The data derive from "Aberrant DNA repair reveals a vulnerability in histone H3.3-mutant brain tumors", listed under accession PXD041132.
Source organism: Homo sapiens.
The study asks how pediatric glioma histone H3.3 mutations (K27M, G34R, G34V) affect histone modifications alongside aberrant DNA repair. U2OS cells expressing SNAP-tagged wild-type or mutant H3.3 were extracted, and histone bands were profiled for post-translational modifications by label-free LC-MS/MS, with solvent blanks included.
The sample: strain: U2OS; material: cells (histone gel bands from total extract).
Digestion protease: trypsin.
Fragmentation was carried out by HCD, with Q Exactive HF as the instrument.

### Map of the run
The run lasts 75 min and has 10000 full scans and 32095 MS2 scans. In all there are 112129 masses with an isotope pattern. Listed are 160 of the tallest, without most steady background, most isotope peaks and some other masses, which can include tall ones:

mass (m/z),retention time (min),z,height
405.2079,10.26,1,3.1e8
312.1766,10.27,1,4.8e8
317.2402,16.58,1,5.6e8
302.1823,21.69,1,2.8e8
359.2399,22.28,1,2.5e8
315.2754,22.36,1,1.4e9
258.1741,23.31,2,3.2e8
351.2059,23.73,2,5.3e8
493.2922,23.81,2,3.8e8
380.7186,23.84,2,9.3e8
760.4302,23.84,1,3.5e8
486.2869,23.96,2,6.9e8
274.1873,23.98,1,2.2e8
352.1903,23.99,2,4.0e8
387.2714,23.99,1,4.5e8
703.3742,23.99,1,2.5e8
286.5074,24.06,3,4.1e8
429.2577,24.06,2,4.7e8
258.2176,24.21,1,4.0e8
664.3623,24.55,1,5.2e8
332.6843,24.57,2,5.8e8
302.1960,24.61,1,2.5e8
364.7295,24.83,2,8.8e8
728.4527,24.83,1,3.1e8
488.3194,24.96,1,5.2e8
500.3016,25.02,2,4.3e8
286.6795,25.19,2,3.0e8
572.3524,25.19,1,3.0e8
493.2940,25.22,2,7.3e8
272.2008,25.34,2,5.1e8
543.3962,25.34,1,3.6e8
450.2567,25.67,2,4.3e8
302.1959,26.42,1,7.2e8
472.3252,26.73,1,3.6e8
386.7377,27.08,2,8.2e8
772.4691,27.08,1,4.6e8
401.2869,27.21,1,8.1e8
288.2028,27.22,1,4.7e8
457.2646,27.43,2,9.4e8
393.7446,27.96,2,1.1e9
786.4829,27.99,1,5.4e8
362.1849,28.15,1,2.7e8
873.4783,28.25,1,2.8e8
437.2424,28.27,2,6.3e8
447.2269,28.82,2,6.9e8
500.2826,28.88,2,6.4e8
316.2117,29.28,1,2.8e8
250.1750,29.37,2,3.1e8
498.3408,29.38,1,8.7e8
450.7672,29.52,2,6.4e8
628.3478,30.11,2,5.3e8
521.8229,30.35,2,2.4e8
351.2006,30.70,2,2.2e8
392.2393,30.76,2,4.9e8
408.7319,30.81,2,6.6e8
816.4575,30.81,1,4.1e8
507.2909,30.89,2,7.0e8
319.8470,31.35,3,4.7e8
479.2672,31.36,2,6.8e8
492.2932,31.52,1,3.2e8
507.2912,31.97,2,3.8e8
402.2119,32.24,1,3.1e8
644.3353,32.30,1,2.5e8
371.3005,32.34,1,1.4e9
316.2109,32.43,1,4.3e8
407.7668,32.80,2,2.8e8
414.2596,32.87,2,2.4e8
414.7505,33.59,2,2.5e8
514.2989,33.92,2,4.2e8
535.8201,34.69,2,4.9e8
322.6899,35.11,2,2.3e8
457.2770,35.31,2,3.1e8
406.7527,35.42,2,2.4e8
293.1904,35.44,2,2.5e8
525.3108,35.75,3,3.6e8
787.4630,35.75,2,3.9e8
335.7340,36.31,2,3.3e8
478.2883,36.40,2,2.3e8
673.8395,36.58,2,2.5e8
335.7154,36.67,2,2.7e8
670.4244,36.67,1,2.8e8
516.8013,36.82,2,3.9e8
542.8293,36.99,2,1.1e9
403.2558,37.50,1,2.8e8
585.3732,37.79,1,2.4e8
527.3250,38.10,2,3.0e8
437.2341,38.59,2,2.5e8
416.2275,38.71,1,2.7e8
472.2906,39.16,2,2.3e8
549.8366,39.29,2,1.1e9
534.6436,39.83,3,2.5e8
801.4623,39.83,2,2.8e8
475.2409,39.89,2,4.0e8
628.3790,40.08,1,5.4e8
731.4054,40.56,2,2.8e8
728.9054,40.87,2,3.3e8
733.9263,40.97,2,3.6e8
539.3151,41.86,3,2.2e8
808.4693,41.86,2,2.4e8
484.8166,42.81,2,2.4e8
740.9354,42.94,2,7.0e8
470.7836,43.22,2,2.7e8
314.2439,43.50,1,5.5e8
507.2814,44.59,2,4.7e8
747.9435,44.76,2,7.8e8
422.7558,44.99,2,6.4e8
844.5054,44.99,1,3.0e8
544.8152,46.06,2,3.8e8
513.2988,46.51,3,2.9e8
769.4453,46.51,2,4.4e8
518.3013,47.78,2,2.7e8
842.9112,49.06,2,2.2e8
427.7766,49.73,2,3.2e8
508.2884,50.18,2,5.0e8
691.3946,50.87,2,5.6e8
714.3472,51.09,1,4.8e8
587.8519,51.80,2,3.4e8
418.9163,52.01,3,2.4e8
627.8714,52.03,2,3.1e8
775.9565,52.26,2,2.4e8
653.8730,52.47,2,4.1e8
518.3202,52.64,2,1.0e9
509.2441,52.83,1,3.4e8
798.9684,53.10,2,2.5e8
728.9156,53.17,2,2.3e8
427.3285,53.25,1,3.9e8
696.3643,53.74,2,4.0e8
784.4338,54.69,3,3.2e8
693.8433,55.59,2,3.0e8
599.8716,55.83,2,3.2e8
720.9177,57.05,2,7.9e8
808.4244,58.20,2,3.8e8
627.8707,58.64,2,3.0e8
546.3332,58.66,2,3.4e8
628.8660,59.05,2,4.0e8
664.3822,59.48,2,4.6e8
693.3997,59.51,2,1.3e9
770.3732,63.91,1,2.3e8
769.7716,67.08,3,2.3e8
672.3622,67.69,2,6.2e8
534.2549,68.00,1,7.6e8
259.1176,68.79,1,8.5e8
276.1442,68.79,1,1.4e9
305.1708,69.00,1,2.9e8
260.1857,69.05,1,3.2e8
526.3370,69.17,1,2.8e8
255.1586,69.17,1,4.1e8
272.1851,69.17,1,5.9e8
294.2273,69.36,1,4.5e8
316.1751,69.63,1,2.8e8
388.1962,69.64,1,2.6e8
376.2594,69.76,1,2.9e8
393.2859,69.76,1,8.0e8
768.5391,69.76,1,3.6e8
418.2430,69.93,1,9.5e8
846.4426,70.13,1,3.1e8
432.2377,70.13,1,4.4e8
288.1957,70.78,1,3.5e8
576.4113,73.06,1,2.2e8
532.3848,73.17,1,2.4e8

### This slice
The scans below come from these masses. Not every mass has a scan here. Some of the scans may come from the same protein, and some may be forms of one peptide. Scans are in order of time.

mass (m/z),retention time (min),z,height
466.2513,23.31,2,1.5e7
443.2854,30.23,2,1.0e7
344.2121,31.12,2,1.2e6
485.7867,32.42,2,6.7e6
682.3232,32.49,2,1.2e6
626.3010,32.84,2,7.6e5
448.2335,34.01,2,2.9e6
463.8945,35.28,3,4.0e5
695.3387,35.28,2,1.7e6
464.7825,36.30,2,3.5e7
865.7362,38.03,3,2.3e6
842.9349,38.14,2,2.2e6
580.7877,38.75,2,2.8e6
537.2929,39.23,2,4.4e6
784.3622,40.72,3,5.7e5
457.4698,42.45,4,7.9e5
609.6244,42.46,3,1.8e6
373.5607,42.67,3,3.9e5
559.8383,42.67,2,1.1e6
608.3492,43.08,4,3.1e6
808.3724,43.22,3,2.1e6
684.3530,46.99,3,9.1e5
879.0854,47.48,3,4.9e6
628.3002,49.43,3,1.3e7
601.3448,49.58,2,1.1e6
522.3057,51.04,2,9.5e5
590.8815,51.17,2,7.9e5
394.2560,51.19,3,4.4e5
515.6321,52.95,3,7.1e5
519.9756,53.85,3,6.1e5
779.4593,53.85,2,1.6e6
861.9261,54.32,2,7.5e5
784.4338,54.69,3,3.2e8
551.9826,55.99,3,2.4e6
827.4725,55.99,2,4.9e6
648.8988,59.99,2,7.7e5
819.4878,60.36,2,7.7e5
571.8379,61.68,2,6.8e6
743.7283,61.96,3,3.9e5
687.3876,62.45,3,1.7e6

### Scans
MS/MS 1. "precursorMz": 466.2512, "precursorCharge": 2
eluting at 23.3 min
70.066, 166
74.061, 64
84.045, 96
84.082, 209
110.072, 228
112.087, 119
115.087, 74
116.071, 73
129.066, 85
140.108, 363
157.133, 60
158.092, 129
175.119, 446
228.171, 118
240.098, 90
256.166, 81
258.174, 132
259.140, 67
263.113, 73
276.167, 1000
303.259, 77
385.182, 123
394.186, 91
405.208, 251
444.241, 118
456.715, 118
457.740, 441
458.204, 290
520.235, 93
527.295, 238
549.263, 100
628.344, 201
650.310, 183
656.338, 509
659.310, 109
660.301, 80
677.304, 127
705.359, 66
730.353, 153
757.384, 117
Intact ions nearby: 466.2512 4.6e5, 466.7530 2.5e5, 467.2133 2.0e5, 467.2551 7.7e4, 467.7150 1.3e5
Identified fragments: 175.119 -> y1 +R, 276.167 -> y2 +T, 405.208 -> y3 +E, 520.235 -> y4 +D, 256.166 -> b2 +K[Propionyl]A, 527.295 -> b4 +RD, 656.338 -> b5 +E, 757.384 -> b6 +T, 158.092 -> y1-NH3, 259.140 -> y2-NH3, 659.310 -> y5-NH3, 730.353 -> y6-NH3, 157.133 -> a1, 228.171 -> a2, 628.344 -> a5, 457.740 -> parent-NH3^2, 74.061 -> T immonium, 84.045 -> E-H2O immonium, 112.087 -> R-NH3 immonium
Sequences that fit:
1. K[Propionyl]ARDETR (confidence 75%)
2. [Propionyl]-KARDETR (confidence 15%)

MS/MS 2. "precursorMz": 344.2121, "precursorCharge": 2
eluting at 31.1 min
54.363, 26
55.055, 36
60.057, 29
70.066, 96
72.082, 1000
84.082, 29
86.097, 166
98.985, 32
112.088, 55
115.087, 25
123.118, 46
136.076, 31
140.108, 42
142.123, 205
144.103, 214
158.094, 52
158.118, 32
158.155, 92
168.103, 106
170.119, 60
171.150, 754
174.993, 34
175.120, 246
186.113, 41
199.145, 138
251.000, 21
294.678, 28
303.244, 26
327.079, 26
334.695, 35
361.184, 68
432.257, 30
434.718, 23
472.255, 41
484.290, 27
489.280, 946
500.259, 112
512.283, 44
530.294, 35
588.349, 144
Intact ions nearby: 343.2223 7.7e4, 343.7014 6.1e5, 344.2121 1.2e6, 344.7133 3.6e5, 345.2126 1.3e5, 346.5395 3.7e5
Identified fragments: 175.120 -> y1 +R, 432.257 -> y4 +GSL, 489.280 -> y5 +G, 588.349 -> y6 +V, 294.678 -> y6^2, 199.145 -> b2 +VV, 158.094 -> y1-NH3, 472.255 -> y5-NH3, 171.150 -> a2, 72.082 -> V immonium, 86.097 -> L/I immonium, 112.088 -> R-NH3 immonium
Sequences that fit:
1. VVGGSLR (confidence 95%)

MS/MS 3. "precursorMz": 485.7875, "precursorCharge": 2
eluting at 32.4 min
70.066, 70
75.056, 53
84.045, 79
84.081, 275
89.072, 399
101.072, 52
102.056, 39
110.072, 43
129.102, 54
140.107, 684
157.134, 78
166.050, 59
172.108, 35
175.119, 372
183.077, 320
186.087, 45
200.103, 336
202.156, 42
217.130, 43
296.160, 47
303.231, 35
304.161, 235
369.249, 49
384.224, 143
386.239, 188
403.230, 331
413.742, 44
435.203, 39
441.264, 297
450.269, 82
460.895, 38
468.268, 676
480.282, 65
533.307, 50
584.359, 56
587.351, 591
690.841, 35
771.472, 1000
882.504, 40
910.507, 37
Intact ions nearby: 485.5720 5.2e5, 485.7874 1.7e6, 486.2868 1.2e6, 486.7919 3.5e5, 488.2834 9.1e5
Identified fragments: 175.119 -> y1 +R, 304.161 -> y2 +E, 403.230 -> y3 +V, 587.351 -> y4 +K[Propionyl], 771.472 -> y5 +K[Propionyl], 386.239 -> y5^2, 450.269 -> y6^2 +Q, 200.103 -> b2 +AQ, 384.224 -> b3 +K[Propionyl], 882.504 -> y6-NH3, 441.264 -> y6-H2O^2, 183.077 -> b2-NH3, 172.108 -> a2, 369.249 -> int. K[Propionyl]K[Propionyl], 84.045 -> E-H2O immonium, 101.072 -> Q immonium, 102.056 -> E immonium
Sequences that fit:
1. AQK[Propionyl]K[Propionyl]VER (confidence 90%)

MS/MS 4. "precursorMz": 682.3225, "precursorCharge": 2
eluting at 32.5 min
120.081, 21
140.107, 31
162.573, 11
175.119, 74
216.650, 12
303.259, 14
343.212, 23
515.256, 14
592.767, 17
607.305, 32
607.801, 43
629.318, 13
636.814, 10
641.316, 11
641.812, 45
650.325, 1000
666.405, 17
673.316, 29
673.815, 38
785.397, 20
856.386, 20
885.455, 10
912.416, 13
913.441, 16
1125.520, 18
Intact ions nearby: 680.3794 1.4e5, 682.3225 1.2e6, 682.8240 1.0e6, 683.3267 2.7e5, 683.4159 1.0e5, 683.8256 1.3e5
Identified fragments: 175.119 -> y1 +R, 785.397 -> b5, 913.441 -> b6 +Q, 515.256 -> y4-CH4SO, 343.212 -> a2, 885.455 -> a6, 650.325 -> parent-CH4SO^2, 673.316 -> parent-H2O^2, 673.815 -> parent-NH3^2
Sequences that fit:
1. K[Propionyl]WREEQM[Oxidation]ER (confidence 35%)

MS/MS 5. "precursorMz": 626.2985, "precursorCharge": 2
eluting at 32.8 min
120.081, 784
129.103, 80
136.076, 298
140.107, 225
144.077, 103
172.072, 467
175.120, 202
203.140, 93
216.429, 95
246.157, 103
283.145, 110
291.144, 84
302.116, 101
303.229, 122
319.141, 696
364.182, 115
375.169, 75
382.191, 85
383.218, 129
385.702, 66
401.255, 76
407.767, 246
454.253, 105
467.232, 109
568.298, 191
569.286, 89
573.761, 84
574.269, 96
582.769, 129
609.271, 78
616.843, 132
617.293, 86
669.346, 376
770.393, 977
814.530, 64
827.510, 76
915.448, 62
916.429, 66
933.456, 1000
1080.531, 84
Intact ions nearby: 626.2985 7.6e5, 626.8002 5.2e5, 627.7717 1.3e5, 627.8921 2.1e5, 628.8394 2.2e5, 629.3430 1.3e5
Identified fragments: 175.120 -> y1 +R, 246.157 -> y2 +A, 383.218 -> y3 +H, 454.253 -> y4 +A, 568.298 -> y5 +N, 669.346 -> y6 +T, 770.393 -> y7 +T, 385.702 -> y7^2, 933.456 -> y8 +Y, 467.232 -> y8^2, 1080.531 -> y9 +F, 569.286 -> y10^2 +G, 172.072 -> b2 +NG, 319.141 -> b3 +F, 915.448 -> y8-H2O, 916.429 -> y8-NH3, 302.116 -> b3-NH3, 144.077 -> a2, 291.144 -> a3, 617.293 -> parent-H2O^2, 120.081 -> F immonium, 136.076 -> Y immonium
Sequences that fit:
1. NGFYTTNAHAR (confidence 99%)

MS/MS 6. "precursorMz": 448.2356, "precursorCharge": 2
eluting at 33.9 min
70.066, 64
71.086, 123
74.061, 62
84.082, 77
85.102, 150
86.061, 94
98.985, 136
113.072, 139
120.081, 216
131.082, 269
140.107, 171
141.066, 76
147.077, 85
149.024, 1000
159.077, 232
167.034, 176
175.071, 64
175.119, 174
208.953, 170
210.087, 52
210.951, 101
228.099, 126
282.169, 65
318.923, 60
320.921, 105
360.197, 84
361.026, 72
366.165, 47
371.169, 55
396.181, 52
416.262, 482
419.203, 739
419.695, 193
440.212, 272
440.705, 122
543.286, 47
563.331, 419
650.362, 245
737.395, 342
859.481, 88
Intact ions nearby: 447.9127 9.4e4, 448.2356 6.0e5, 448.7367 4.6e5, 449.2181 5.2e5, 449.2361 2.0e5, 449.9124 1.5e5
Identified fragments: 175.119 -> y1 +R, 416.262 -> y3 +GK[Propionyl], 563.331 -> y4 +F, 282.169 -> y4^2, 650.362 -> y5 +S, 737.395 -> y6 +S, 159.077 -> b2 +GT, 360.197 -> y6-H2O^2, 141.066 -> b2-H2O, 228.099 -> b3-H2O, 131.082 -> a2, 74.061 -> T immonium, 120.081 -> F immonium
Sequences that fit:
1. GTSSFGK[Propionyl]R (confidence 90%)

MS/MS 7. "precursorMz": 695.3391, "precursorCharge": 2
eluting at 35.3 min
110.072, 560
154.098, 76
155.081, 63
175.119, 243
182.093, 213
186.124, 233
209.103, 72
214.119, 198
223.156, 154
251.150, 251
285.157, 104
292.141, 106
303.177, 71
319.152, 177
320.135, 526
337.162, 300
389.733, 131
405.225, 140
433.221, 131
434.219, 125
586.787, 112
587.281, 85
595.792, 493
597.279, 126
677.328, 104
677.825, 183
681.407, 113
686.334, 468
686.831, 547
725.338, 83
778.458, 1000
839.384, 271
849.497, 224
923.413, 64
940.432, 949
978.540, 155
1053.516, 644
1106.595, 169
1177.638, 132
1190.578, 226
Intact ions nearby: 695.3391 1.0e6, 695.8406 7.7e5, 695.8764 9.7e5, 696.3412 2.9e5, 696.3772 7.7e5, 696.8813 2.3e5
Identified fragments: 175.119 -> y1 +R, 303.177 -> y2 +Q, 434.219 -> y3 +M, 597.279 -> y4 +Y, 725.338 -> y5 +Q, 839.384 -> y6 +N, 940.432 -> y7 +T, 1053.516 -> y8 +L, 1190.578 -> y9 +H, 595.792 -> y9^2, 337.162 -> b3 +QAH, 923.413 -> y7-NH3, 586.787 -> y9-H2O^2, 587.281 -> y9-NH3^2, 182.093 -> b2-H2O, 319.152 -> b3-H2O, 320.135 -> b3-NH3, 433.221 -> b4-NH3, 686.334 -> parent-H2O^2, 686.831 -> parent-NH3^2, 209.103 -> int. AH, 223.156 -> int. HL-CO, 251.150 -> int. HL, 110.072 -> H immonium
Sequences that fit:
1. QAHLTNQYMQR (confidence 99%)

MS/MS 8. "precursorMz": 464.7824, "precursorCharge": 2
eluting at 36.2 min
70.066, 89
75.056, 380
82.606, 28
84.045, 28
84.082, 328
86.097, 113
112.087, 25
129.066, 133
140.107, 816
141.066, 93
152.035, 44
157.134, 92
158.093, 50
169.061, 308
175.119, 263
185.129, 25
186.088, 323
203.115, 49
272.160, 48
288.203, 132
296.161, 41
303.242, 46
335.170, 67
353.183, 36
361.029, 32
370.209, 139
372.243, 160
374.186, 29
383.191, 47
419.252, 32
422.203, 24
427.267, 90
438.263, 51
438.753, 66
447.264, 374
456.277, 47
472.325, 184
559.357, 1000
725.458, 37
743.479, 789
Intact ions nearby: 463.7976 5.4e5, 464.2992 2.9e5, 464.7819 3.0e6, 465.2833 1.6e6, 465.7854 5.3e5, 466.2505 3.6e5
Identified fragments: 175.119 -> y1 +R, 288.203 -> y2 +L, 472.325 -> y3 +K[Propionyl], 559.357 -> y4 +S, 743.479 -> y5 +K[Propionyl], 372.243 -> y5^2, 186.088 -> b2 +GQ, 370.209 -> b3 +K[Propionyl], 427.267 -> y6-H2O^2, 169.061 -> b2-NH3, 353.183 -> b3-NH3, 158.093 -> a2, 272.160 -> int. K[Propionyl]S, 84.045 -> Q-NH3 immonium, 86.097 -> L/I immonium, 112.087 -> R-NH3 immonium
Sequences that fit:
1. GQK[Propionyl]SK[Propionyl]LR (confidence 90%)

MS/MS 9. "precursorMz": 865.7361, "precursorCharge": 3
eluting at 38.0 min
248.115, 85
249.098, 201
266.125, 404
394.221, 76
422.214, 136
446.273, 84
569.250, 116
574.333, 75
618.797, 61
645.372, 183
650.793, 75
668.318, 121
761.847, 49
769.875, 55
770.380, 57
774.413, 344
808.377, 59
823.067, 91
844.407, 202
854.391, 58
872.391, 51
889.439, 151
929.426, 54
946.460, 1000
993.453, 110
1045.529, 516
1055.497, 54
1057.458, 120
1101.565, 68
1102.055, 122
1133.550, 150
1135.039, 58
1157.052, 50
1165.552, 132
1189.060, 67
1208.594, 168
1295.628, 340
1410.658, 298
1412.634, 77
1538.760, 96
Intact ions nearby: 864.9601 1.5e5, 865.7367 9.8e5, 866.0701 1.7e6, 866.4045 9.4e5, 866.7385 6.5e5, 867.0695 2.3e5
Identified fragments: 266.125 -> b2 +HQ, 422.214 -> b4 +GV, 569.250 -> b5 +M[Oxidation], 668.318 -> b6 +V, 248.115 -> b2-H2O, 249.098 -> b2-NH3, 394.221 -> a4, 844.407 -> parent-CH4SO^3
Sequences that fit:
1. HQGVM[Oxidation]VGMGQK[Lactyl]DSYVGDEAQSKR (confidence 20%)
2. HQGVM[Oxidation]VGMGQKDSYVGDEAQSK[Lactyl]R (confidence 10%)

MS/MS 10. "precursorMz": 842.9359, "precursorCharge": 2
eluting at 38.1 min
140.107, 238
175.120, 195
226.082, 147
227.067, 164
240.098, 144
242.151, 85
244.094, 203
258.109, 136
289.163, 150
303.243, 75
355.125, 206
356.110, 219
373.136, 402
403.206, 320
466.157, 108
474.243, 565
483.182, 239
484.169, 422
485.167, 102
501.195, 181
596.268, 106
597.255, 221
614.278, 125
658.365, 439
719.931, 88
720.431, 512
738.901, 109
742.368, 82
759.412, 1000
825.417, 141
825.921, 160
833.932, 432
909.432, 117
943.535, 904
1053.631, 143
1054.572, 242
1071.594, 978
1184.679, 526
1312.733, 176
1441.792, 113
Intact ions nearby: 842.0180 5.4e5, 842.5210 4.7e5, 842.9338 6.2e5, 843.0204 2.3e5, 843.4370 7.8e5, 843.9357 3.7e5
Identified fragments: 175.120 -> y1 +R, 289.163 -> y2 +N, 403.206 -> y3 +N, 474.243 -> y4 +A, 658.365 -> y5 +K[Propionyl], 759.412 -> y6 +T, 943.535 -> y7 +K[Propionyl], 1071.594 -> y8 +Q, 1184.679 -> y9 +L, 1312.733 -> y10 +Q, 1441.792 -> y11 +E, 244.094 -> b2 +QD, 373.136 -> b3 +E, 501.195 -> b4 +Q, 614.278 -> b5 +L, 1054.572 -> y8-NH3, 226.082 -> b2-H2O, 227.067 -> b2-NH3, 355.125 -> b3-H2O, 356.110 -> b3-NH3, 483.182 -> b4-H2O, 484.169 -> b4-NH3, 596.268 -> b5-H2O, 597.255 -> b5-NH3, 909.432 -> b7-NH3, 833.932 -> parent-H2O^2, 240.098 -> int. EQ-H2O, 242.151 -> int. QL, 258.109 -> int. EQ
Sequences that fit:
1. QDEQLQK[Propionyl]TK[Propionyl]ANNR (confidence 90%)

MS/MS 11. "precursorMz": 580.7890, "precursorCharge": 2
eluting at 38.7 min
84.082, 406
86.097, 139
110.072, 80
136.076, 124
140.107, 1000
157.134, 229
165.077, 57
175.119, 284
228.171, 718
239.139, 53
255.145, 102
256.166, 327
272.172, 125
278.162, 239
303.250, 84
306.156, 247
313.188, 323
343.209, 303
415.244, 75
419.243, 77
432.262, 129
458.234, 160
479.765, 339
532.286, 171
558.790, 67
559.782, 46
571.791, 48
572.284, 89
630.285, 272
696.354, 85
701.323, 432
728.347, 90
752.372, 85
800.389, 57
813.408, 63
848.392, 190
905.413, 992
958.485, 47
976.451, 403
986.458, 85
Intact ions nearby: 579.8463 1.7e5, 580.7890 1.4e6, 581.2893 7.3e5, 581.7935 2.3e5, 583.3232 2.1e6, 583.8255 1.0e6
Identified fragments: 175.119 -> y1 +R, 272.172 -> y2 +P, 343.209 -> y3 +A, 458.234 -> y4 +D, 630.285 -> y6 +GD, 701.323 -> y7 +A, 848.392 -> y8 +F, 905.413 -> y9 +G, 976.451 -> y10 +A, 256.166 -> b2 +K[Propionyl]A, 313.188 -> b3 +G, 986.458 -> b10, 255.145 -> y2-NH3, 239.139 -> b2-NH3, 157.134 -> a1, 228.171 -> a2
Sequences that fit:
1. K[Propionyl]AGFAGDDAPR (confidence 50%)
2. [Propionyl]-KAGFAGDDAPR (confidence 40%)

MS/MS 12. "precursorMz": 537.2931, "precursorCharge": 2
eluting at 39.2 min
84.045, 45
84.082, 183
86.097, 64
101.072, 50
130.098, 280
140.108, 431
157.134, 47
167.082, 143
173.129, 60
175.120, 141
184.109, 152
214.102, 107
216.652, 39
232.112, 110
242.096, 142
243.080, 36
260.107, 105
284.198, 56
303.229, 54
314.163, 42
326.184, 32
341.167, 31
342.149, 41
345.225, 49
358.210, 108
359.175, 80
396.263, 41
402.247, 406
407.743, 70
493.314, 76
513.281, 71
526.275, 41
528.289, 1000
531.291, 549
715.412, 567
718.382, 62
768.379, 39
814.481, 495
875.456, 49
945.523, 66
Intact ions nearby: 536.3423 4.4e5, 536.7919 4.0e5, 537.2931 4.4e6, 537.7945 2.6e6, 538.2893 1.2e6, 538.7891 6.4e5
Identified fragments: 175.120 -> y1 +R, 345.225 -> y3 +GI, 402.247 -> y4 +G, 531.291 -> y5 +E, 715.412 -> y6 +K[Propionyl], 358.210 -> y6^2, 814.481 -> y7 +V, 407.743 -> y7^2, 945.523 -> y8 +M, 260.107 -> b2 +QM, 359.175 -> b3 +V, 513.281 -> y5-H2O, 242.096 -> b2-H2O, 243.080 -> b2-NH3, 341.167 -> b3-H2O, 342.149 -> b3-NH3, 526.275 -> b4-NH3, 768.379 -> b7-H2O, 101.072 -> a1, 232.112 -> a2, 528.289 -> parent-H2O^2, 284.198 -> int. VK[Propionyl], 84.045 -> E-H2O immonium, 86.097 -> L/I immonium
Sequences that fit:
1. QMVK[Propionyl]EGGIR (confidence 90%)

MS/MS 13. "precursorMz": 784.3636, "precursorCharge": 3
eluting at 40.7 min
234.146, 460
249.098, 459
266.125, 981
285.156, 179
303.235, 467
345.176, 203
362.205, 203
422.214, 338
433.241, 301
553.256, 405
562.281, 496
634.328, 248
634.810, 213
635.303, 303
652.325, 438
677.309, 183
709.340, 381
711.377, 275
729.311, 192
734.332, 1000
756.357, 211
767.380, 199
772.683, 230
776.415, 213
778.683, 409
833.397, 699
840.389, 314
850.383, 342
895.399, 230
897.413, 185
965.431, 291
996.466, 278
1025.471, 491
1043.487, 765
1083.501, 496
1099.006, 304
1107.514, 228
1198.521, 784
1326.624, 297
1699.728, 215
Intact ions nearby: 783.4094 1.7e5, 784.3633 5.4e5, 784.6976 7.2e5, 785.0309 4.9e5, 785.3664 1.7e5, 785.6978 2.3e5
Identified fragments: 234.146 -> y2 +SK, 362.205 -> y3 +Q, 433.241 -> y4 +A, 562.281 -> y5 +E, 677.309 -> y6 +D, 734.332 -> y7 +G, 833.397 -> y8 +V, 996.466 -> y9 +Y, 1083.501 -> y10 +S, 1198.521 -> y11 +D, 1326.624 -> y12 +K, 756.357 -> y14^2 +GQ, 850.383 -> y16^2 +GM, 965.431 -> y18^2 +MV, 1043.487 -> y20^2 +GV, 1107.514 -> y21^2 +Q, 266.125 -> b2 +HQ, 422.214 -> b4 +GV, 553.256 -> b5 +M, 652.325 -> b6 +V, 709.340 -> b7 +G, 840.389 -> b8 +M, 897.413 -> b9 +G, 1025.471 -> b10 +Q, 895.399 -> b17^2, 345.176 -> y3-NH3, 1099.006 -> y21-NH3^2, 249.098 -> b2-NH3, 635.303 -> b6-NH3, 778.683 -> parent-NH3^3, 285.156 -> int. QGV
Sequences that fit:
1. HQGVMVGMGQKDSYVGDEAQSK (confidence 99%)

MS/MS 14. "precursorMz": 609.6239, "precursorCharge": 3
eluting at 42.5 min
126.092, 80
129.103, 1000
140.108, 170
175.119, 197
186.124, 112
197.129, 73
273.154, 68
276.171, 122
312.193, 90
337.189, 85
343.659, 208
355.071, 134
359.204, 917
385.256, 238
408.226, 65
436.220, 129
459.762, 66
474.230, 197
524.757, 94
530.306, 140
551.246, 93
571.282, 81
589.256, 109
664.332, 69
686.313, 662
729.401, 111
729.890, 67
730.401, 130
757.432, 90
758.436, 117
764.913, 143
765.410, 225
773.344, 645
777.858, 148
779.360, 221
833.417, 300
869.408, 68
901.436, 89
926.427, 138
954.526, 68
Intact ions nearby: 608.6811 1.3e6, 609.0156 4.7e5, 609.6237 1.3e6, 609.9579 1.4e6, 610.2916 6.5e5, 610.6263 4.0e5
Identified fragments: 175.119 -> y1 +R, 359.204 -> y3 +PS, 474.230 -> y4 +D, 589.256 -> y5 +D, 686.313 -> y6 +P, 343.659 -> y6^2, 773.344 -> y7 +S, 901.436 -> y8 +K, 524.757 -> y9^2 +F, 777.858 -> y13^2, 273.154 -> b3 +SGK, 436.220 -> b4 +Y, 551.246 -> b5 +D, 664.332 -> b6 +L, 779.360 -> b7 +D, 926.427 -> b8 +F, 571.282 -> b10^2 +KS, 408.226 -> a4, 186.124 -> int. GK, 276.171 -> int. FK
Sequences that fit:
1. SGKYDLDFKSPDDPSR (confidence 99%)

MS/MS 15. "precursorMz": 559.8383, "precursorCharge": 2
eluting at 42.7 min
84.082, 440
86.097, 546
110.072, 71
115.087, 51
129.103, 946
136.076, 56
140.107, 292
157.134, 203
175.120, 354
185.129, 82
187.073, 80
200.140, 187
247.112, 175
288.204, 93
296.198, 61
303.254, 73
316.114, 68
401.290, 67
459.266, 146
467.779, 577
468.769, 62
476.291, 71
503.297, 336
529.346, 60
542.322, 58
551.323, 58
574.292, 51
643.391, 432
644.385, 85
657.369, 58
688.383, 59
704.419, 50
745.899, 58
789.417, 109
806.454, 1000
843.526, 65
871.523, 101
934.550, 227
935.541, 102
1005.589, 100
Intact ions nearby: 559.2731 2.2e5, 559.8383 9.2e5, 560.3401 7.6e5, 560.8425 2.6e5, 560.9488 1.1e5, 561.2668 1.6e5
Identified fragments: 175.120 -> y1 +R, 288.204 -> y2 +L, 401.290 -> y3 +L, 529.346 -> y4 +Q, 643.391 -> y5 +N, 806.454 -> y6 +Y, 934.550 -> y7 +K, 467.779 -> y7^2, 1005.589 -> y8 +A, 503.297 -> y8^2, 185.129 -> b2 +LA, 476.291 -> b4 +KY, 296.198 -> b3-NH3, 459.266 -> b4-NH3, 157.134 -> a2, 551.323 -> parent-NH3^2, 200.140 -> int. AK, 84.082 -> K-NH3 immonium, 86.097 -> L/I immonium, 136.076 -> Y immonium
Sequences that fit:
1. LAKYNQLLR (confidence 99%)

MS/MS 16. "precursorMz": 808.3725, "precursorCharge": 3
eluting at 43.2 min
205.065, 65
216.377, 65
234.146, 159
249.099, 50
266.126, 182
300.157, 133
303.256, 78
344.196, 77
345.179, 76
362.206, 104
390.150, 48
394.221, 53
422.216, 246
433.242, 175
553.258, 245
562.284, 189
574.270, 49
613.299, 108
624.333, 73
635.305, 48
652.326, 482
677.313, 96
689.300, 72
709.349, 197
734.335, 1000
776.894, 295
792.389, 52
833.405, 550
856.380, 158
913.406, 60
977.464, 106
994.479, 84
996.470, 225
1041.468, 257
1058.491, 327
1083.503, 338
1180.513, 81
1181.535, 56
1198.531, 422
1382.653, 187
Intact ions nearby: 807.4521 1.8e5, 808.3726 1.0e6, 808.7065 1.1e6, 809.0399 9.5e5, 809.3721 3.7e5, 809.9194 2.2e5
Against scan 13, the neutral mass is about 72.03 Da heavier. The peaks in common include scan 13's y4, y5, y6, y7, y8, y9, y10 and y11.
Identified fragments: 234.146 -> y2 +SK, 362.206 -> y3 +Q, 433.242 -> y4 +A, 562.284 -> y5 +E, 677.313 -> y6 +D, 734.335 -> y7 +G, 833.405 -> y8 +V, 996.470 -> y9 +Y, 1083.503 -> y10 +S, 1198.531 -> y11 +D, 1382.653 -> y12 +K[Propionyl], 266.126 -> b2 +HQ, 422.216 -> b4 +GV, 553.258 -> b5 +M, 652.326 -> b6 +V, 709.349 -> b7 +G, 856.380 -> b8 +M[Oxidation], 913.406 -> b9 +G, 1041.468 -> b10 +Q, 613.299 -> b11^2 +K[Propionyl], 344.196 -> y3-H2O, 345.179 -> y3-NH3, 1180.513 -> y11-H2O, 249.099 -> b2-NH3, 635.305 -> b6-NH3, 792.389 -> b8-CH4SO, 977.464 -> b10-CH4SO, 394.221 -> a4, 624.333 -> a6, 205.065 -> int. GM[Oxidation], 300.157 -> int. K[Propionyl]D
Sequences that fit:
1. HQGVMVGM[Oxidation]GQK[Propionyl]DSYVGDEAQSK (confidence 90%)

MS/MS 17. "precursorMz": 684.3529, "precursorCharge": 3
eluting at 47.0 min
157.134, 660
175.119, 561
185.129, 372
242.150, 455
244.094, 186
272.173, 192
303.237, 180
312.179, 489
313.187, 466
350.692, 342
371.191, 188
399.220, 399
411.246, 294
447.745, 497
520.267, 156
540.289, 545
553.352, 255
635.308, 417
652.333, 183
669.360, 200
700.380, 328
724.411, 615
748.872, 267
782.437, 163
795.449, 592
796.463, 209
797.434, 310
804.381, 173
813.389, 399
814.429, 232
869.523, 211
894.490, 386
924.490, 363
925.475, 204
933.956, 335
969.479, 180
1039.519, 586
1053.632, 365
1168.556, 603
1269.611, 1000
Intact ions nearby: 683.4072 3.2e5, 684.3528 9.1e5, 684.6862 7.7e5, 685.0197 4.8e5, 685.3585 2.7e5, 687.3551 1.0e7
Identified fragments: 175.119 -> y1 +R, 312.179 -> y2 +H, 411.246 -> y3 +V, 540.289 -> y4 +E, 724.411 -> y5 +K[Propionyl], 795.449 -> y6 +A, 924.490 -> y7 +E, 1039.519 -> y8 +D, 520.267 -> y8^2, 1168.556 -> y9 +E, 1269.611 -> y10 +T, 635.308 -> y10^2, 748.872 -> y12^2 +NI, 813.389 -> y13^2 +E, 933.956 -> y15^2 +GK[Propionyl], 969.479 -> y16^2 +A, 185.129 -> b2 +LA, 242.150 -> b3 +G, 669.360 -> b6 +K[Propionyl]EN, 782.437 -> b7 +I, 804.381 -> y13-H2O^2, 652.333 -> b6-NH3, 157.134 -> a2, 244.094 -> int. EN, 313.187 -> int. AGK[Propionyl], 371.191 -> int. GK[Propionyl]E
Sequences that fit:
1. LAGK[Propionyl]ENITEDEAK[Propionyl]EVHR (confidence 85%)

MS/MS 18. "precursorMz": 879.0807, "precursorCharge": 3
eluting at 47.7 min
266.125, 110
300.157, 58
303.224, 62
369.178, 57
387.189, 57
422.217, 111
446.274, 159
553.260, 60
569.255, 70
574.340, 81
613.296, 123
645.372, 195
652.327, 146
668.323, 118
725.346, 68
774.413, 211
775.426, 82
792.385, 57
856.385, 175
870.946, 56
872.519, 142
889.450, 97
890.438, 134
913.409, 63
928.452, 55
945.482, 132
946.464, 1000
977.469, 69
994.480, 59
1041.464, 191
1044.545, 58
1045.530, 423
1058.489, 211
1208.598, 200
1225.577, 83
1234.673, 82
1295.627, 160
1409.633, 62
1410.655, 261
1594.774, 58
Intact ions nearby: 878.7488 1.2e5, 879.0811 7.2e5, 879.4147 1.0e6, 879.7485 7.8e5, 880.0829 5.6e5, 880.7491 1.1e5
Against scan 16, this peptide measures about 212.12 Da heavier. Recurring here: that scan's b2, b4, b8, b9, b10 and b11^2. Shifted by that mass: scan 16's y2 to 446.274 (y3 here), y3 to 574.340 (y4 here), y4 to 645.372 (y5 here), y5 to 774.413 (y6 here), y6 to 889.450 (y7 here).
Identified fragments: 446.274 -> y3 +SK[Propionyl]R, 574.340 -> y4 +Q, 645.372 -> y5 +A, 774.413 -> y6 +E, 889.450 -> y7 +D, 946.464 -> y8 +G, 1045.530 -> y9 +V, 1208.598 -> y10 +Y, 1295.627 -> y11 +S, 1410.655 -> y12 +D, 1594.774 -> y13 +K[Propionyl], 890.438 -> y15^2 +GQ, 266.125 -> b2 +HQ, 422.217 -> b4 +GV, 569.255 -> b5 +M[Oxidation], 668.323 -> b6 +V, 725.346 -> b7 +G, 856.385 -> b8 +M, 913.409 -> b9 +G, 1041.464 -> b10 +Q, 1225.577 -> b11 +K[Propionyl], 613.296 -> b11^2, 928.452 -> y8-H2O, 792.385 -> b8-CH4SO, 977.469 -> b10-CH4SO, 1409.633 -> b13-H2O, 300.157 -> int. K[Propionyl]D, 369.178 -> int. K[Propionyl]DS-H2O, 387.189 -> int. K[Propionyl]DS
Sequences that fit:
1. HQGVM[Oxidation]VGMGQK[Propionyl]DSYVGDEAQSK[Propionyl]R (confidence 85%)

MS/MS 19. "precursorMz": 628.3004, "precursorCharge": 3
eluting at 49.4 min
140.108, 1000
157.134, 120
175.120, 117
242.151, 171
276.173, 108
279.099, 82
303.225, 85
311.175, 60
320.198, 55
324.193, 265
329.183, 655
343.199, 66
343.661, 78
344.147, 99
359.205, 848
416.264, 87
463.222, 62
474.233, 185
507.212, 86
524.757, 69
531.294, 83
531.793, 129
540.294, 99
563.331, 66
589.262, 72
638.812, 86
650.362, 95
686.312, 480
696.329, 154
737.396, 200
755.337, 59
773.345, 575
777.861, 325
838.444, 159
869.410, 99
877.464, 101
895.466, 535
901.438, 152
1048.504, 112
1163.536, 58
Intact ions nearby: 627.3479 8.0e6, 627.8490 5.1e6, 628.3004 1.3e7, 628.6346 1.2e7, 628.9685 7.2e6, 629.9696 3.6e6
Against scan 14, this peptide measures about 56.03 Da heavier. Recurring here: scan 14's y4, y5, y6, y6^2, y7, y8, y9^2 and y13^2. Shifted by that mass: scan 14's b3 to 329.183.
Identified fragments: 175.120 -> y1 +R, 359.205 -> y3 +PS, 474.233 -> y4 +D, 589.262 -> y5 +D, 686.312 -> y6 +P, 343.661 -> y6^2, 773.345 -> y7 +S, 901.438 -> y8 +K, 1048.504 -> y9 +F, 524.757 -> y9^2, 1163.536 -> y10 +D, 638.812 -> y11^2 +L, 696.329 -> y12^2 +D, 777.861 -> y13^2 +Y, 329.183 -> b3 +SGK[Propionyl], 755.337 -> y7-H2O, 311.175 -> b3-H2O, 242.151 -> int. GK[Propionyl], 276.173 -> int. FK, 279.099 -> int. YD, 344.147 -> int. DLD, 463.222 -> int. K[Propionyl]YD, 507.212 -> int. YDLD
Sequences that fit:
1. SGK[Propionyl]YDLDFKSPDDPSR (confidence 90%)

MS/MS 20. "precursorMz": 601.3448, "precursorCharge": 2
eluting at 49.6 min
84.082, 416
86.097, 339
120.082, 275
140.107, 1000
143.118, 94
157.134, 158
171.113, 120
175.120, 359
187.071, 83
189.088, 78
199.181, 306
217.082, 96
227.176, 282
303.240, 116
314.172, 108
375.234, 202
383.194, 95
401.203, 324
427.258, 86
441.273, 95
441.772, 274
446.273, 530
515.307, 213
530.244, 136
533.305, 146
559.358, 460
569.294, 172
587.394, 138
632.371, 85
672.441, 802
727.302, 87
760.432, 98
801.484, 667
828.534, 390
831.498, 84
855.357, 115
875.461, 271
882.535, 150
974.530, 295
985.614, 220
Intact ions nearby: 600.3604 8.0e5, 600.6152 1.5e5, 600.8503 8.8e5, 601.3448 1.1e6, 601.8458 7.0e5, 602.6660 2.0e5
Identified fragments: 175.120 -> y1 +R, 375.234 -> y3 +TV, 446.273 -> y4 +A, 559.358 -> y5 +I, 672.441 -> y6 +L, 801.484 -> y7 +E, 985.614 -> y8 +K[Propionyl], 217.082 -> b2 +TD, 401.203 -> b3 +K[Propionyl], 530.244 -> b4 +E, 383.194 -> b3-H2O, 189.088 -> a2, 199.181 -> int. LI-CO, 227.176 -> int. LI, 314.172 -> int. K[Propionyl]E, 427.258 -> int. K[Propionyl]EL, 86.097 -> L/I immonium
Sequences that fit:
1. TDK[Propionyl]ELIATVR (confidence 90%)

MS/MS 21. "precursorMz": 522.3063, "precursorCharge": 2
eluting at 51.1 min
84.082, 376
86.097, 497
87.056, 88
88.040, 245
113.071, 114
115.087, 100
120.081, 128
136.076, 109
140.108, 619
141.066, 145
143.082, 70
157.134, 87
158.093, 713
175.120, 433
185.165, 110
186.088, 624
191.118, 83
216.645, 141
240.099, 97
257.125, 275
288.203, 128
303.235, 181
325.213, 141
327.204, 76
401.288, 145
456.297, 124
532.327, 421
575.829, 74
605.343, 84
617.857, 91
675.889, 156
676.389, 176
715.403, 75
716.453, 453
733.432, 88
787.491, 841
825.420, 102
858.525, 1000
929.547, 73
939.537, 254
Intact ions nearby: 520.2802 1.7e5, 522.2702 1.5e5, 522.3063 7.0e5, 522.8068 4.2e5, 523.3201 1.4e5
Identified fragments: 175.120 -> y1 +R, 288.203 -> y2 +L, 401.288 -> y3 +L, 532.327 -> y4 +M, 716.453 -> y5 +K[Propionyl], 787.491 -> y6 +A, 858.525 -> y7 +A, 186.088 -> b2 +NA, 257.125 -> b3 +A, 240.099 -> b3-NH3, 87.056 -> a1, 158.093 -> a2, 115.087 -> int. AA-CO, 143.082 -> int. AA, 327.204 -> int. AAK[Propionyl], 86.097 -> L/I immonium
Sequences that fit:
1. NAAAK[Propionyl]MLLR (confidence 90%)

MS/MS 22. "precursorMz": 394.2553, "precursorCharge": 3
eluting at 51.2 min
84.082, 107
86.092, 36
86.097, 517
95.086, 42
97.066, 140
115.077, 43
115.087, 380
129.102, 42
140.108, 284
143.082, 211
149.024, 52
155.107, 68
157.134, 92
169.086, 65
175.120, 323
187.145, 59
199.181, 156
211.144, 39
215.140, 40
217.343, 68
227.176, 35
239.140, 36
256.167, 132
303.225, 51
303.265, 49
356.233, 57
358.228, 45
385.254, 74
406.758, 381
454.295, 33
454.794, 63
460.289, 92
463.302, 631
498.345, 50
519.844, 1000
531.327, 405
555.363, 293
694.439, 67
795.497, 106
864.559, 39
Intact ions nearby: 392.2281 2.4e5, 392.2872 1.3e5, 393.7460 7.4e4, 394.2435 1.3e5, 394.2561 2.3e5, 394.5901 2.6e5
Identified fragments: 175.120 -> y1 +R, 385.254 -> y3 +PI, 498.345 -> y4 +L, 356.233 -> y6^2 +GR, 406.758 -> y7^2 +T, 463.302 -> y8^2 +L, 519.844 -> y9^2 +L, 555.363 -> y10^2 +A, 143.082 -> b2 +AA, 256.167 -> b3 +L, 694.439 -> y6-NH3, 454.295 -> y8-H2O^2, 454.794 -> y8-NH3^2, 115.087 -> a2, 187.145 -> int. LT-CO, 199.181 -> int. LL-CO, 211.144 -> int. LP, 215.140 -> int. LT, 227.176 -> int. LL, 86.097 -> L/I immonium
Sequences that fit:
1. AALLTGRLPIR (confidence 99%)

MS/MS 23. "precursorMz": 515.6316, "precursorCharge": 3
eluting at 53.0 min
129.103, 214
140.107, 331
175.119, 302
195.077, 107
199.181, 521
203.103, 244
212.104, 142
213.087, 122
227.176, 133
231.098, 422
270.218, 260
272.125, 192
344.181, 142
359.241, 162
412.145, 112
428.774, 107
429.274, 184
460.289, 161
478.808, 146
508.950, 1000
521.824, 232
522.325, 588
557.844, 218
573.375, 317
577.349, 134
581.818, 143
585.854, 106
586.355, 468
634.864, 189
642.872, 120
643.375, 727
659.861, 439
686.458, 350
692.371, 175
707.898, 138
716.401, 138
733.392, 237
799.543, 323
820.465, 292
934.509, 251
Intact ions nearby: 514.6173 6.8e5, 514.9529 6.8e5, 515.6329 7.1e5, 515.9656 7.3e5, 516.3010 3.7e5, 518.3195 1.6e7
Identified fragments: 175.119 -> y1 +R, 577.349 -> y4 +K[Propionyl]FA, 692.371 -> y5 +D, 820.465 -> y6 +K, 934.509 -> y7 +N, 581.818 -> y9^2 +DI, 659.861 -> y11^2 +GV, 716.401 -> y12^2 +I, 227.176 -> b2 +II, 707.898 -> y12-NH3^2, 199.181 -> a2, 272.125 -> int. GVD
Sequences that fit:
1. IIGVDINKDK[Propionyl]FAR (confidence 85%)

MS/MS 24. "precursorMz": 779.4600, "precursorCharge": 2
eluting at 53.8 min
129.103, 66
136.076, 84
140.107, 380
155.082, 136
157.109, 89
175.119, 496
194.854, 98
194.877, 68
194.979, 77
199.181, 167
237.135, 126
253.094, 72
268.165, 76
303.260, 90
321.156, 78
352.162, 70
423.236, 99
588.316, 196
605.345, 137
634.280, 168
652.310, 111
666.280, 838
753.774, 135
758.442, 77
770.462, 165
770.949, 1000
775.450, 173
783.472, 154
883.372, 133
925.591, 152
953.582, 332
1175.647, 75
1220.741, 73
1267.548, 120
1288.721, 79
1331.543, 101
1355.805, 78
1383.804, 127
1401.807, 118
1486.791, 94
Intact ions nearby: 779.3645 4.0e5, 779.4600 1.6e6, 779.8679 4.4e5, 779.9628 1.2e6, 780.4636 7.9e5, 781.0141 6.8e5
Identified fragments: 175.119 -> y1 +R, 605.345 -> y5, 775.450 -> y7 +GI, 1175.647 -> y10 +SK[Propionyl]E, 1288.721 -> y11 +I, 1401.807 -> y12 +I, 783.472 -> b6, 953.582 -> b8 +GI, 1220.741 -> b11 +PGL, 1383.804 -> b12 +Y, 157.109 -> y1-H2O, 321.156 -> y2-NH3, 925.591 -> a8, 1355.805 -> a12, 770.462 -> parent-H2O^2, 770.949 -> parent-NH3^2, 155.082 -> int. PG, 268.165 -> int. GIP, 136.076 -> Y immonium
Sequences that fit:
1. RIISK[Propionyl]EGIPGLYR (confidence 85%)

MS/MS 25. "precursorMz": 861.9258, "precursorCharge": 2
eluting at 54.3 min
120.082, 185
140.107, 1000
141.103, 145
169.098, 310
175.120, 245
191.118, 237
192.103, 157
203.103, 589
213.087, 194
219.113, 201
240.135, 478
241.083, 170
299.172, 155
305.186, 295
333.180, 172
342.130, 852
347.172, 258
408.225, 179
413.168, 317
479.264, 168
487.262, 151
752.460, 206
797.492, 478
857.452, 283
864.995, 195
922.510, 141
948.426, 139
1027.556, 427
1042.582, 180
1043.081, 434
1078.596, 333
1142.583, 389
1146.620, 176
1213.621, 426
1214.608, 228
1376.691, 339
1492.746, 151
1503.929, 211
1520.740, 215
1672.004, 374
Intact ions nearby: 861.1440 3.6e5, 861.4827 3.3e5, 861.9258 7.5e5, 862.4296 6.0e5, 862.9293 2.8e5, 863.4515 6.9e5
Identified fragments: 203.103 -> y2 +PS, 487.262 -> y5 +RGA, 857.452 -> y8 +EQL, 1027.556 -> y10 +GL, 1142.583 -> y11 +D, 1213.621 -> y12 +A, 1376.691 -> y13 +Y, 219.113 -> b2 +AF, 347.172 -> b3 +Q, 1520.740 -> b14, 191.118 -> a2, 120.082 -> F immonium
Sequences that fit:
1. AFQYADGLEQLRGAPS (confidence 99%)

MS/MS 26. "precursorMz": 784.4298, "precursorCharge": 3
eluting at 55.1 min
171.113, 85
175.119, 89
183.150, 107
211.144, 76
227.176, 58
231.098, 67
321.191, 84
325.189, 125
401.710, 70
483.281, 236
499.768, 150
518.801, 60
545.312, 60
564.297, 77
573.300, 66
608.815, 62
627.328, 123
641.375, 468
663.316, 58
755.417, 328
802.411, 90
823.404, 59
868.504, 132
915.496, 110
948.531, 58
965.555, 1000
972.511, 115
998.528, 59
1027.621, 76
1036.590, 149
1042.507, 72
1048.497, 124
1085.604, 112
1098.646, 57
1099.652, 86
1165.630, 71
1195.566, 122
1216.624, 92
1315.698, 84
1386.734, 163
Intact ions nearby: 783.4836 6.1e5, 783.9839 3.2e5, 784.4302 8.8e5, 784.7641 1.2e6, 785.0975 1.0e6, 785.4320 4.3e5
Identified fragments: 175.119 -> y1 +R, 641.375 -> y5, 321.191 -> y5^2, 755.417 -> y6 +N, 868.504 -> y7 +L, 965.555 -> y8 +P, 483.281 -> y8^2, 1036.590 -> y9 +A, 518.801 -> y9^2, 1165.630 -> y10 +E, 171.113 -> b2 +VA, 663.316 -> b6, 972.511 -> b9 +PVL, 1085.604 -> b10 +L, 1315.698 -> b12 +TE, 1386.734 -> b13 +A, 948.531 -> y8-NH3, 183.150 -> int. PL-CO, 211.144 -> int. PL, 227.176 -> int. LL, 231.098 -> int. TE, 325.189 -> int. PLN
Sequences that fit:
1. VAPEEHPVLLTEAPLNPK[Propionyl]ANR (confidence 90%)

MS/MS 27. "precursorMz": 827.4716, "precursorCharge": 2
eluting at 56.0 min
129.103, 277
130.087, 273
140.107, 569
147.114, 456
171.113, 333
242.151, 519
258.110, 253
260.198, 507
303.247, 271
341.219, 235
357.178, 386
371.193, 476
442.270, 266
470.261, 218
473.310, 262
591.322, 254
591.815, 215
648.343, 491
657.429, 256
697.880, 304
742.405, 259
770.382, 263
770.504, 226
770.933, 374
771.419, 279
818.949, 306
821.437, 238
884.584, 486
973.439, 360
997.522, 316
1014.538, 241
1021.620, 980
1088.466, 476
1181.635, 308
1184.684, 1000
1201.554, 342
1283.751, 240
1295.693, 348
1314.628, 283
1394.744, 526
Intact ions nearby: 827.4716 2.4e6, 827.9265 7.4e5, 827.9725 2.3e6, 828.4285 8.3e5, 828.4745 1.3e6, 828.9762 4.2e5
Identified fragments: 147.114 -> y1 +K, 260.198 -> y2 +I, 473.310 -> y4 +NV, 657.429 -> y5 +K[Propionyl], 1021.620 -> y8 +HNL, 1184.684 -> y9 +Y, 1283.751 -> y10 +V, 770.933 -> y13^2 +GAE, 171.113 -> b2 +IG, 242.151 -> b3 +A, 371.193 -> b4 +E, 470.261 -> b5 +V, 770.382 -> b7 +YH, 997.522 -> b9 +NL, 1181.635 -> b10 +K[Propionyl], 591.322 -> b10^2, 1295.693 -> b11 +N, 648.343 -> b11^2, 1394.744 -> b12 +V, 697.880 -> b12^2, 129.103 -> y1-H2O, 130.087 -> y1-NH3, 442.270 -> a5, 818.949 -> parent-NH3^2, 258.110 -> int. GAE, 357.178 -> int. GAEV
Sequences that fit:
1. IGAEVYHNLK[Propionyl]NVIK (confidence 90%)

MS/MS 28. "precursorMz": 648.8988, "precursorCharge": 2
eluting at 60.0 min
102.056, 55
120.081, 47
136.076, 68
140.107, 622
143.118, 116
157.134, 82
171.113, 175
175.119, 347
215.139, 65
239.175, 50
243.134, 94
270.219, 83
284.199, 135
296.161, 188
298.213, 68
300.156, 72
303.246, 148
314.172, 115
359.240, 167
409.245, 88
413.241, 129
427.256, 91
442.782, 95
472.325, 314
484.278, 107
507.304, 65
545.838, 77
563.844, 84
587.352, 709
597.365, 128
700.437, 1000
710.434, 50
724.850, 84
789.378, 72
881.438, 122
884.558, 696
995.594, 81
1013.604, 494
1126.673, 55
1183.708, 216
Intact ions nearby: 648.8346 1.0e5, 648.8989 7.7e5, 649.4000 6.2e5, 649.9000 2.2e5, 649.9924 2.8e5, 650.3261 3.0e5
Identified fragments: 175.119 -> y1 +R, 359.240 -> y2 +K[Propionyl], 472.325 -> y3 +L, 587.352 -> y4 +D, 700.437 -> y5 +L, 884.558 -> y6 +K[Propionyl], 442.782 -> y6^2, 1013.604 -> y7 +E, 507.304 -> y7^2, 563.844 -> y8^2 +L, 1183.708 -> y9 +G, 171.113 -> b2 +LG, 284.199 -> b3 +L, 413.241 -> b4 +E, 597.365 -> b5 +K[Propionyl], 995.594 -> y7-H2O, 143.118 -> a2, 215.139 -> int. LE-CO, 243.134 -> int. LE, 270.219 -> int. K[Propionyl]L-CO, 296.161 -> int. EK[Propionyl]-H2O, 298.213 -> int. K[Propionyl]L, 300.156 -> int. GLE, 314.172 -> int. EK[Propionyl], 409.245 -> int. LEK[Propionyl]-H2O, 427.256 -> int. LEK[Propionyl], 484.278 -> int. GLEK[Propionyl], 102.056 -> E immonium
Sequences that fit:
1. LGLEK[Propionyl]LDLK[Propionyl]R (confidence 90%)

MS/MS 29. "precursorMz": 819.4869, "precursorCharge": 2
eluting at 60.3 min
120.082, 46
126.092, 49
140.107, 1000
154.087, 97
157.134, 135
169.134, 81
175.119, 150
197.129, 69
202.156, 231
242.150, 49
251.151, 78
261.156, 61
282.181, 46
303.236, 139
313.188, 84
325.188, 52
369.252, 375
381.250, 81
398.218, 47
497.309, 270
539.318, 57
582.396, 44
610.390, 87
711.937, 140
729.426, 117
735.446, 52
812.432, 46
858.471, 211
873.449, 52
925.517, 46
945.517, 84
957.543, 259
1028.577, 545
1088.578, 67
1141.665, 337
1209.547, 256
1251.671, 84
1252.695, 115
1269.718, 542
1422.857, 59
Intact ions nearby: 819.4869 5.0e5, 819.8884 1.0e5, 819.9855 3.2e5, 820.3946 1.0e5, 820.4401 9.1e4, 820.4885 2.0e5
Identified fragments: 175.119 -> y1 +R, 729.426 -> y6, 858.471 -> y7 +E, 957.543 -> y8 +V, 1028.577 -> y9 +A, 1141.665 -> y10 +I, 1269.718 -> y11 +Q, 369.252 -> b2 +K[Propionyl]K[Propionyl], 497.309 -> b3 +Q, 610.390 -> b4 +I, 1252.695 -> y11-NH3, 157.134 -> a1, 582.396 -> a4, 242.150 -> int. QI, 313.188 -> int. K[Propionyl]Q
Sequences that fit:
1. K[Propionyl]K[Propionyl]QIAVEAQEILR (confidence 90%)

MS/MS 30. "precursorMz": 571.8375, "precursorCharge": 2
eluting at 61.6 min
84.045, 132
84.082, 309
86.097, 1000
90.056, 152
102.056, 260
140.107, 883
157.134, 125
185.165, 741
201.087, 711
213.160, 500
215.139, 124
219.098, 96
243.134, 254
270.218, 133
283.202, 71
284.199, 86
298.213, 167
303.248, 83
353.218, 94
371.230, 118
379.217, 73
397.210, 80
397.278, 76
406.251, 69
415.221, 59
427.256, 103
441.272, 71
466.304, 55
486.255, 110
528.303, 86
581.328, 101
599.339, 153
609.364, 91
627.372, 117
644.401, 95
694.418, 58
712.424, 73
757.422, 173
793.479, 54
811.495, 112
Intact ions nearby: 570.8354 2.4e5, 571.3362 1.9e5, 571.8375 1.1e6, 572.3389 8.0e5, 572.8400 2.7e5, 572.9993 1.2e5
Identified fragments: 90.056 -> y1 +A, 219.098 -> y2 +E, 213.160 -> b2 +LV, 441.272 -> b4 +LD, 528.303 -> b5 +S, 627.372 -> b6 +V, 811.495 -> b7 +K[Propionyl], 406.251 -> b7^2, 201.087 -> y2-H2O, 609.364 -> b6-H2O, 793.479 -> b7-H2O, 185.165 -> a2, 215.139 -> int. LE-CO, 243.134 -> int. LE, 270.218 -> int. K[Propionyl]L-CO, 284.199 -> int. VK[Propionyl], 298.213 -> int. K[Propionyl]L, 353.218 -> int. SVK[Propionyl]-H2O, 371.230 -> int. SVK[Propionyl], 415.221 -> int. VLDS, 427.256 -> int. K[Propionyl]LE, 486.255 -> int. DSVK[Propionyl], 84.045 -> E-H2O immonium, 86.097 -> L/I immonium, 102.056 -> E immonium
Sequences that fit:
1. LVLDSVK[Propionyl]LEA (confidence 90%)

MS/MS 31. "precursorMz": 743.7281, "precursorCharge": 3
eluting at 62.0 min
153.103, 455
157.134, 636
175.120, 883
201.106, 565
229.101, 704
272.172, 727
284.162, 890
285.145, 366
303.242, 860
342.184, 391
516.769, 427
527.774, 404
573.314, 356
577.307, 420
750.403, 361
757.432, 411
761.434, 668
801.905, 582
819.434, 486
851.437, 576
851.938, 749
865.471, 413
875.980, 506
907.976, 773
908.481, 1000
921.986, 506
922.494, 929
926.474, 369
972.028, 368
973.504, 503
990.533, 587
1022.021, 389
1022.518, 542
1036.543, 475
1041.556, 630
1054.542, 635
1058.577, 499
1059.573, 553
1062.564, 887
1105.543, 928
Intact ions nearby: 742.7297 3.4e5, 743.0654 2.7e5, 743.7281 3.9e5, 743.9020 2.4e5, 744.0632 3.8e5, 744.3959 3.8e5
Identified fragments: 175.120 -> y1 +R, 516.769 -> y8^2, 801.905 -> y13^2, 851.437 -> y14^2 +V, 907.976 -> y15^2 +L, 973.504 -> y16^2 +M, 1022.021 -> y17^2 +P, 819.434 -> y14-CH4SO^2, 875.980 -> y15-CH4SO^2, 157.134 -> a2, 342.184 -> int. IPM, 851.938 -> y14^2 13C, 908.481 -> y15^2 13C, 1022.518 -> y17^2 13C
Sequences that fit:
1. AIPMLVDVLQDTRQEPM[Oxidation]VR selected as M+2 (confidence 90%)

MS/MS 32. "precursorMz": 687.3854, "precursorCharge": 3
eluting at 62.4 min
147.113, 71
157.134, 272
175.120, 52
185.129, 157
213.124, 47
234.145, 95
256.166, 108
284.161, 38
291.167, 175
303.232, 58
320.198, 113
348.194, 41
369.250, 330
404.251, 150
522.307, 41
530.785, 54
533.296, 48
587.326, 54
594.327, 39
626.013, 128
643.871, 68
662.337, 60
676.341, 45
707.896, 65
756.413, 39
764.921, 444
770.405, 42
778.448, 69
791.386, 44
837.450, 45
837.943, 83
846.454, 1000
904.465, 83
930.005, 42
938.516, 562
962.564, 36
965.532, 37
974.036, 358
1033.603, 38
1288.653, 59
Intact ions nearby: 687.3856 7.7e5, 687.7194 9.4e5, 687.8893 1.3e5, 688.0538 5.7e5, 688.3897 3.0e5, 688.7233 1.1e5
Relative to scan 15, this peptide measures about 941.47 Da heavier. The peaks in common include that scan's b2. Shifted by that mass, divided by the ion's charge: scan 15's y7^2 to 938.516 (y15^2 here), y8^2 to 974.036 (y16^2 here).
Identified fragments: 147.113 -> y1 +K, 234.145 -> y2 +S, 291.167 -> y3 +G, 404.251 -> y4 +L, 533.296 -> y5 +E, 662.337 -> y6 +E, 791.386 -> y7 +E, 904.465 -> y8 +I, 530.785 -> y9^2 +R, 587.326 -> y10^2 +L, 643.871 -> y11^2 +L, 707.896 -> y12^2 +Q, 764.921 -> y13^2 +N, 846.454 -> y14^2 +Y, 938.516 -> y15^2 +K[Propionyl], 626.013 -> y15^3, 974.036 -> y16^2 +A, 185.129 -> b2 +LA, 369.250 -> b3 +K[Propionyl], 837.450 -> y14-H2O^2, 837.943 -> y14-NH3^2, 930.005 -> y15-NH3^2, 756.413 -> b6-H2O, 157.134 -> a2, 256.166 -> int. AK[Propionyl], 320.198 -> int. K[Propionyl]Y-CO, 348.194 -> int. K[Propionyl]Y
Sequences that fit:
1. LAK[Propionyl]YNQLLRIEEELGSK (confidence 90%)

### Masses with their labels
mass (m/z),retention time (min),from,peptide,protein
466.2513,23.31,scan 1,K[Propionyl]ARDETR (site uncertain),MAGEB2
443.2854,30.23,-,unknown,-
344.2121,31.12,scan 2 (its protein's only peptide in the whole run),VVGGSLR,PTPN1 (rests on one peptide)
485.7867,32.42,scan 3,AQK[Propionyl]K[Propionyl]VER,PABPC1 (or a close relative)
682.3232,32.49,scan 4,K[Propionyl]WREEQM[Oxidation]ER (only a guess),"CLTA, if the peptide is right"
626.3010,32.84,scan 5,NGFYTTNAHAR,GALNS
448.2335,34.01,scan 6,GTSSFGK[Propionyl]R,RPL37
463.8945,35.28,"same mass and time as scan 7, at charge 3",QAHLTNQYMQR,PABPC1
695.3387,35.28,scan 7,QAHLTNQYMQR,PABPC1
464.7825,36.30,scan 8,GQK[Propionyl]SK[Propionyl]LR,MAGEB2 (or a close relative)
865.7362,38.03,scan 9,HQGVM[Oxidation]VGMGQK[Lactyl]DSYVGDEAQSKR (only a guess),"ACTG1 (or a close relative), if the peptide is right"
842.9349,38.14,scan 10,QDEQLQK[Propionyl]TK[Propionyl]ANNR,CLTA
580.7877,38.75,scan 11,K[Propionyl]AGFAGDDAPR (site uncertain),ACTG1 (or a close relative)
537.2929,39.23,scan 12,QMVK[Propionyl]EGGIR,SLC25A24
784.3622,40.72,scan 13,HQGVMVGMGQKDSYVGDEAQSK,ACTG1 (or a close relative)
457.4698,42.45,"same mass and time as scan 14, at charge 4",SGKYDLDFKSPDDPSR,ENO1
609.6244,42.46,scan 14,SGKYDLDFKSPDDPSR,ENO1
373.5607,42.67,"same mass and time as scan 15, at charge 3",LAKYNQLLR,ENO1
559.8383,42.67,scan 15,LAKYNQLLR,ENO1
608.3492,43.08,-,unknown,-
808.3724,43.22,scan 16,HQGVMVGM[Oxidation]GQK[Propionyl]DSYVGDEAQSK,ACTG1 (or a close relative)
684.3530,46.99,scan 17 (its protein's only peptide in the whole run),LAGK[Propionyl]ENITEDEAK[Propionyl]EVHR,BROX (rests on one peptide)
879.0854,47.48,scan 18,HQGVM[Oxidation]VGMGQK[Propionyl]DSYVGDEAQSK[Propionyl]R,ACTG1 (or a close relative)
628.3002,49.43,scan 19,SGK[Propionyl]YDLDFKSPDDPSR,ENO1
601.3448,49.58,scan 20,TDK[Propionyl]ELIATVR,FLOT2
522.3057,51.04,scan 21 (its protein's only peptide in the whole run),NAAAK[Propionyl]MLLR,TARBP2 (rests on one peptide)
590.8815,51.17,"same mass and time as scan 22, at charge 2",AALLTGRLPIR,GALNS
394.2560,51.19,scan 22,AALLTGRLPIR,GALNS
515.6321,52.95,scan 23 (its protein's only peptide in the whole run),IIGVDINKDK[Propionyl]FAR,ADH5 (rests on one peptide)
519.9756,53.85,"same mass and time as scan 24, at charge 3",RIISK[Propionyl]EGIPGLYR,SLC25A24
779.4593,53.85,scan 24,RIISK[Propionyl]EGIPGLYR,SLC25A24
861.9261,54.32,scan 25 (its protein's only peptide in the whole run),AFQYADGLEQLRGAPS,DOHH (rests on one peptide)
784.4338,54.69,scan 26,VAPEEHPVLLTEAPLNPK[Propionyl]ANR,ACTG1 (or a close relative)
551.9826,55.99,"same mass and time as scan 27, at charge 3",IGAEVYHNLK[Propionyl]NVIK,ENO1
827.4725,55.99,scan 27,IGAEVYHNLK[Propionyl]NVIK,ENO1
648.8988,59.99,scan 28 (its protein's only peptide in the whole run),LGLEK[Propionyl]LDLK[Propionyl]R,IKBKG (rests on one peptide)
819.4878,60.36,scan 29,K[Propionyl]K[Propionyl]QIAVEAQEILR,FLOT2
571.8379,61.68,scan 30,LVLDSVK[Propionyl]LEA,TBCA
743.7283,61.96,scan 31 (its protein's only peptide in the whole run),AIPMLVDVLQDTRQEPM[Oxidation]VR selected as M+2,DOHH (rests on one peptide)
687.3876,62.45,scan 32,LAK[Propionyl]YNQLLRIEEELGSK,ENO1

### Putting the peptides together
- Scans 1 and 8: 2 peptides of Melanoma-associated antigen B2 (MAGEB2, O15479). These scans cover residues 4-10 and 17-23 of its 319 residues. 1 of the peptides could also come from a close relative.
- Scans 3 and 7: 2 peptides of Polyadenylate-binding protein 1 (PABPC1, P11940). These scans cover residues 266-272 and 375-385 of its 636 residues. 1 of the peptides could also come from a close relative.
- Scans 5 and 22: 2 peptides of N-acetylgalactosamine-6-sulfatase (GALNS, P34059). These scans cover residues 84-105 of its 522 residues.
- Scans 11, 13, 16, 18 and 26: 4 peptides of Actin, cytoplasmic 2 (ACTG1, P63261). These scans cover residues 18-28, 40-62 and 96-116 of its 375 residues. Each could also come from a close relative. Scan 9 may belong here too.
- Scans 12 and 24: 2 peptides of Mitochondrial adenyl nucleotide antiporter SLC25A24 (SLC25A24, Q6NUK1). These scans cover residues 240-248 and 433-445 of its 477 residues.
- Scans 14, 15, 19, 27 and 32: 4 peptides of Alpha-enolase (ENO1, P06733). These scans cover residues 184-197, 254-269 and 404-420 of its 434 residues.
- Scans 20 and 29: 2 peptides of Flotillin-2 (FLOT2, Q14254). These scans cover residues 265-287 of its 428 residues.
- Scans 25 and 31: 2 peptides of Deoxyhypusine hydroxylase (DOHH, Q9BU89). These scans cover residues 70-88 and 287-302 of its 302 residues.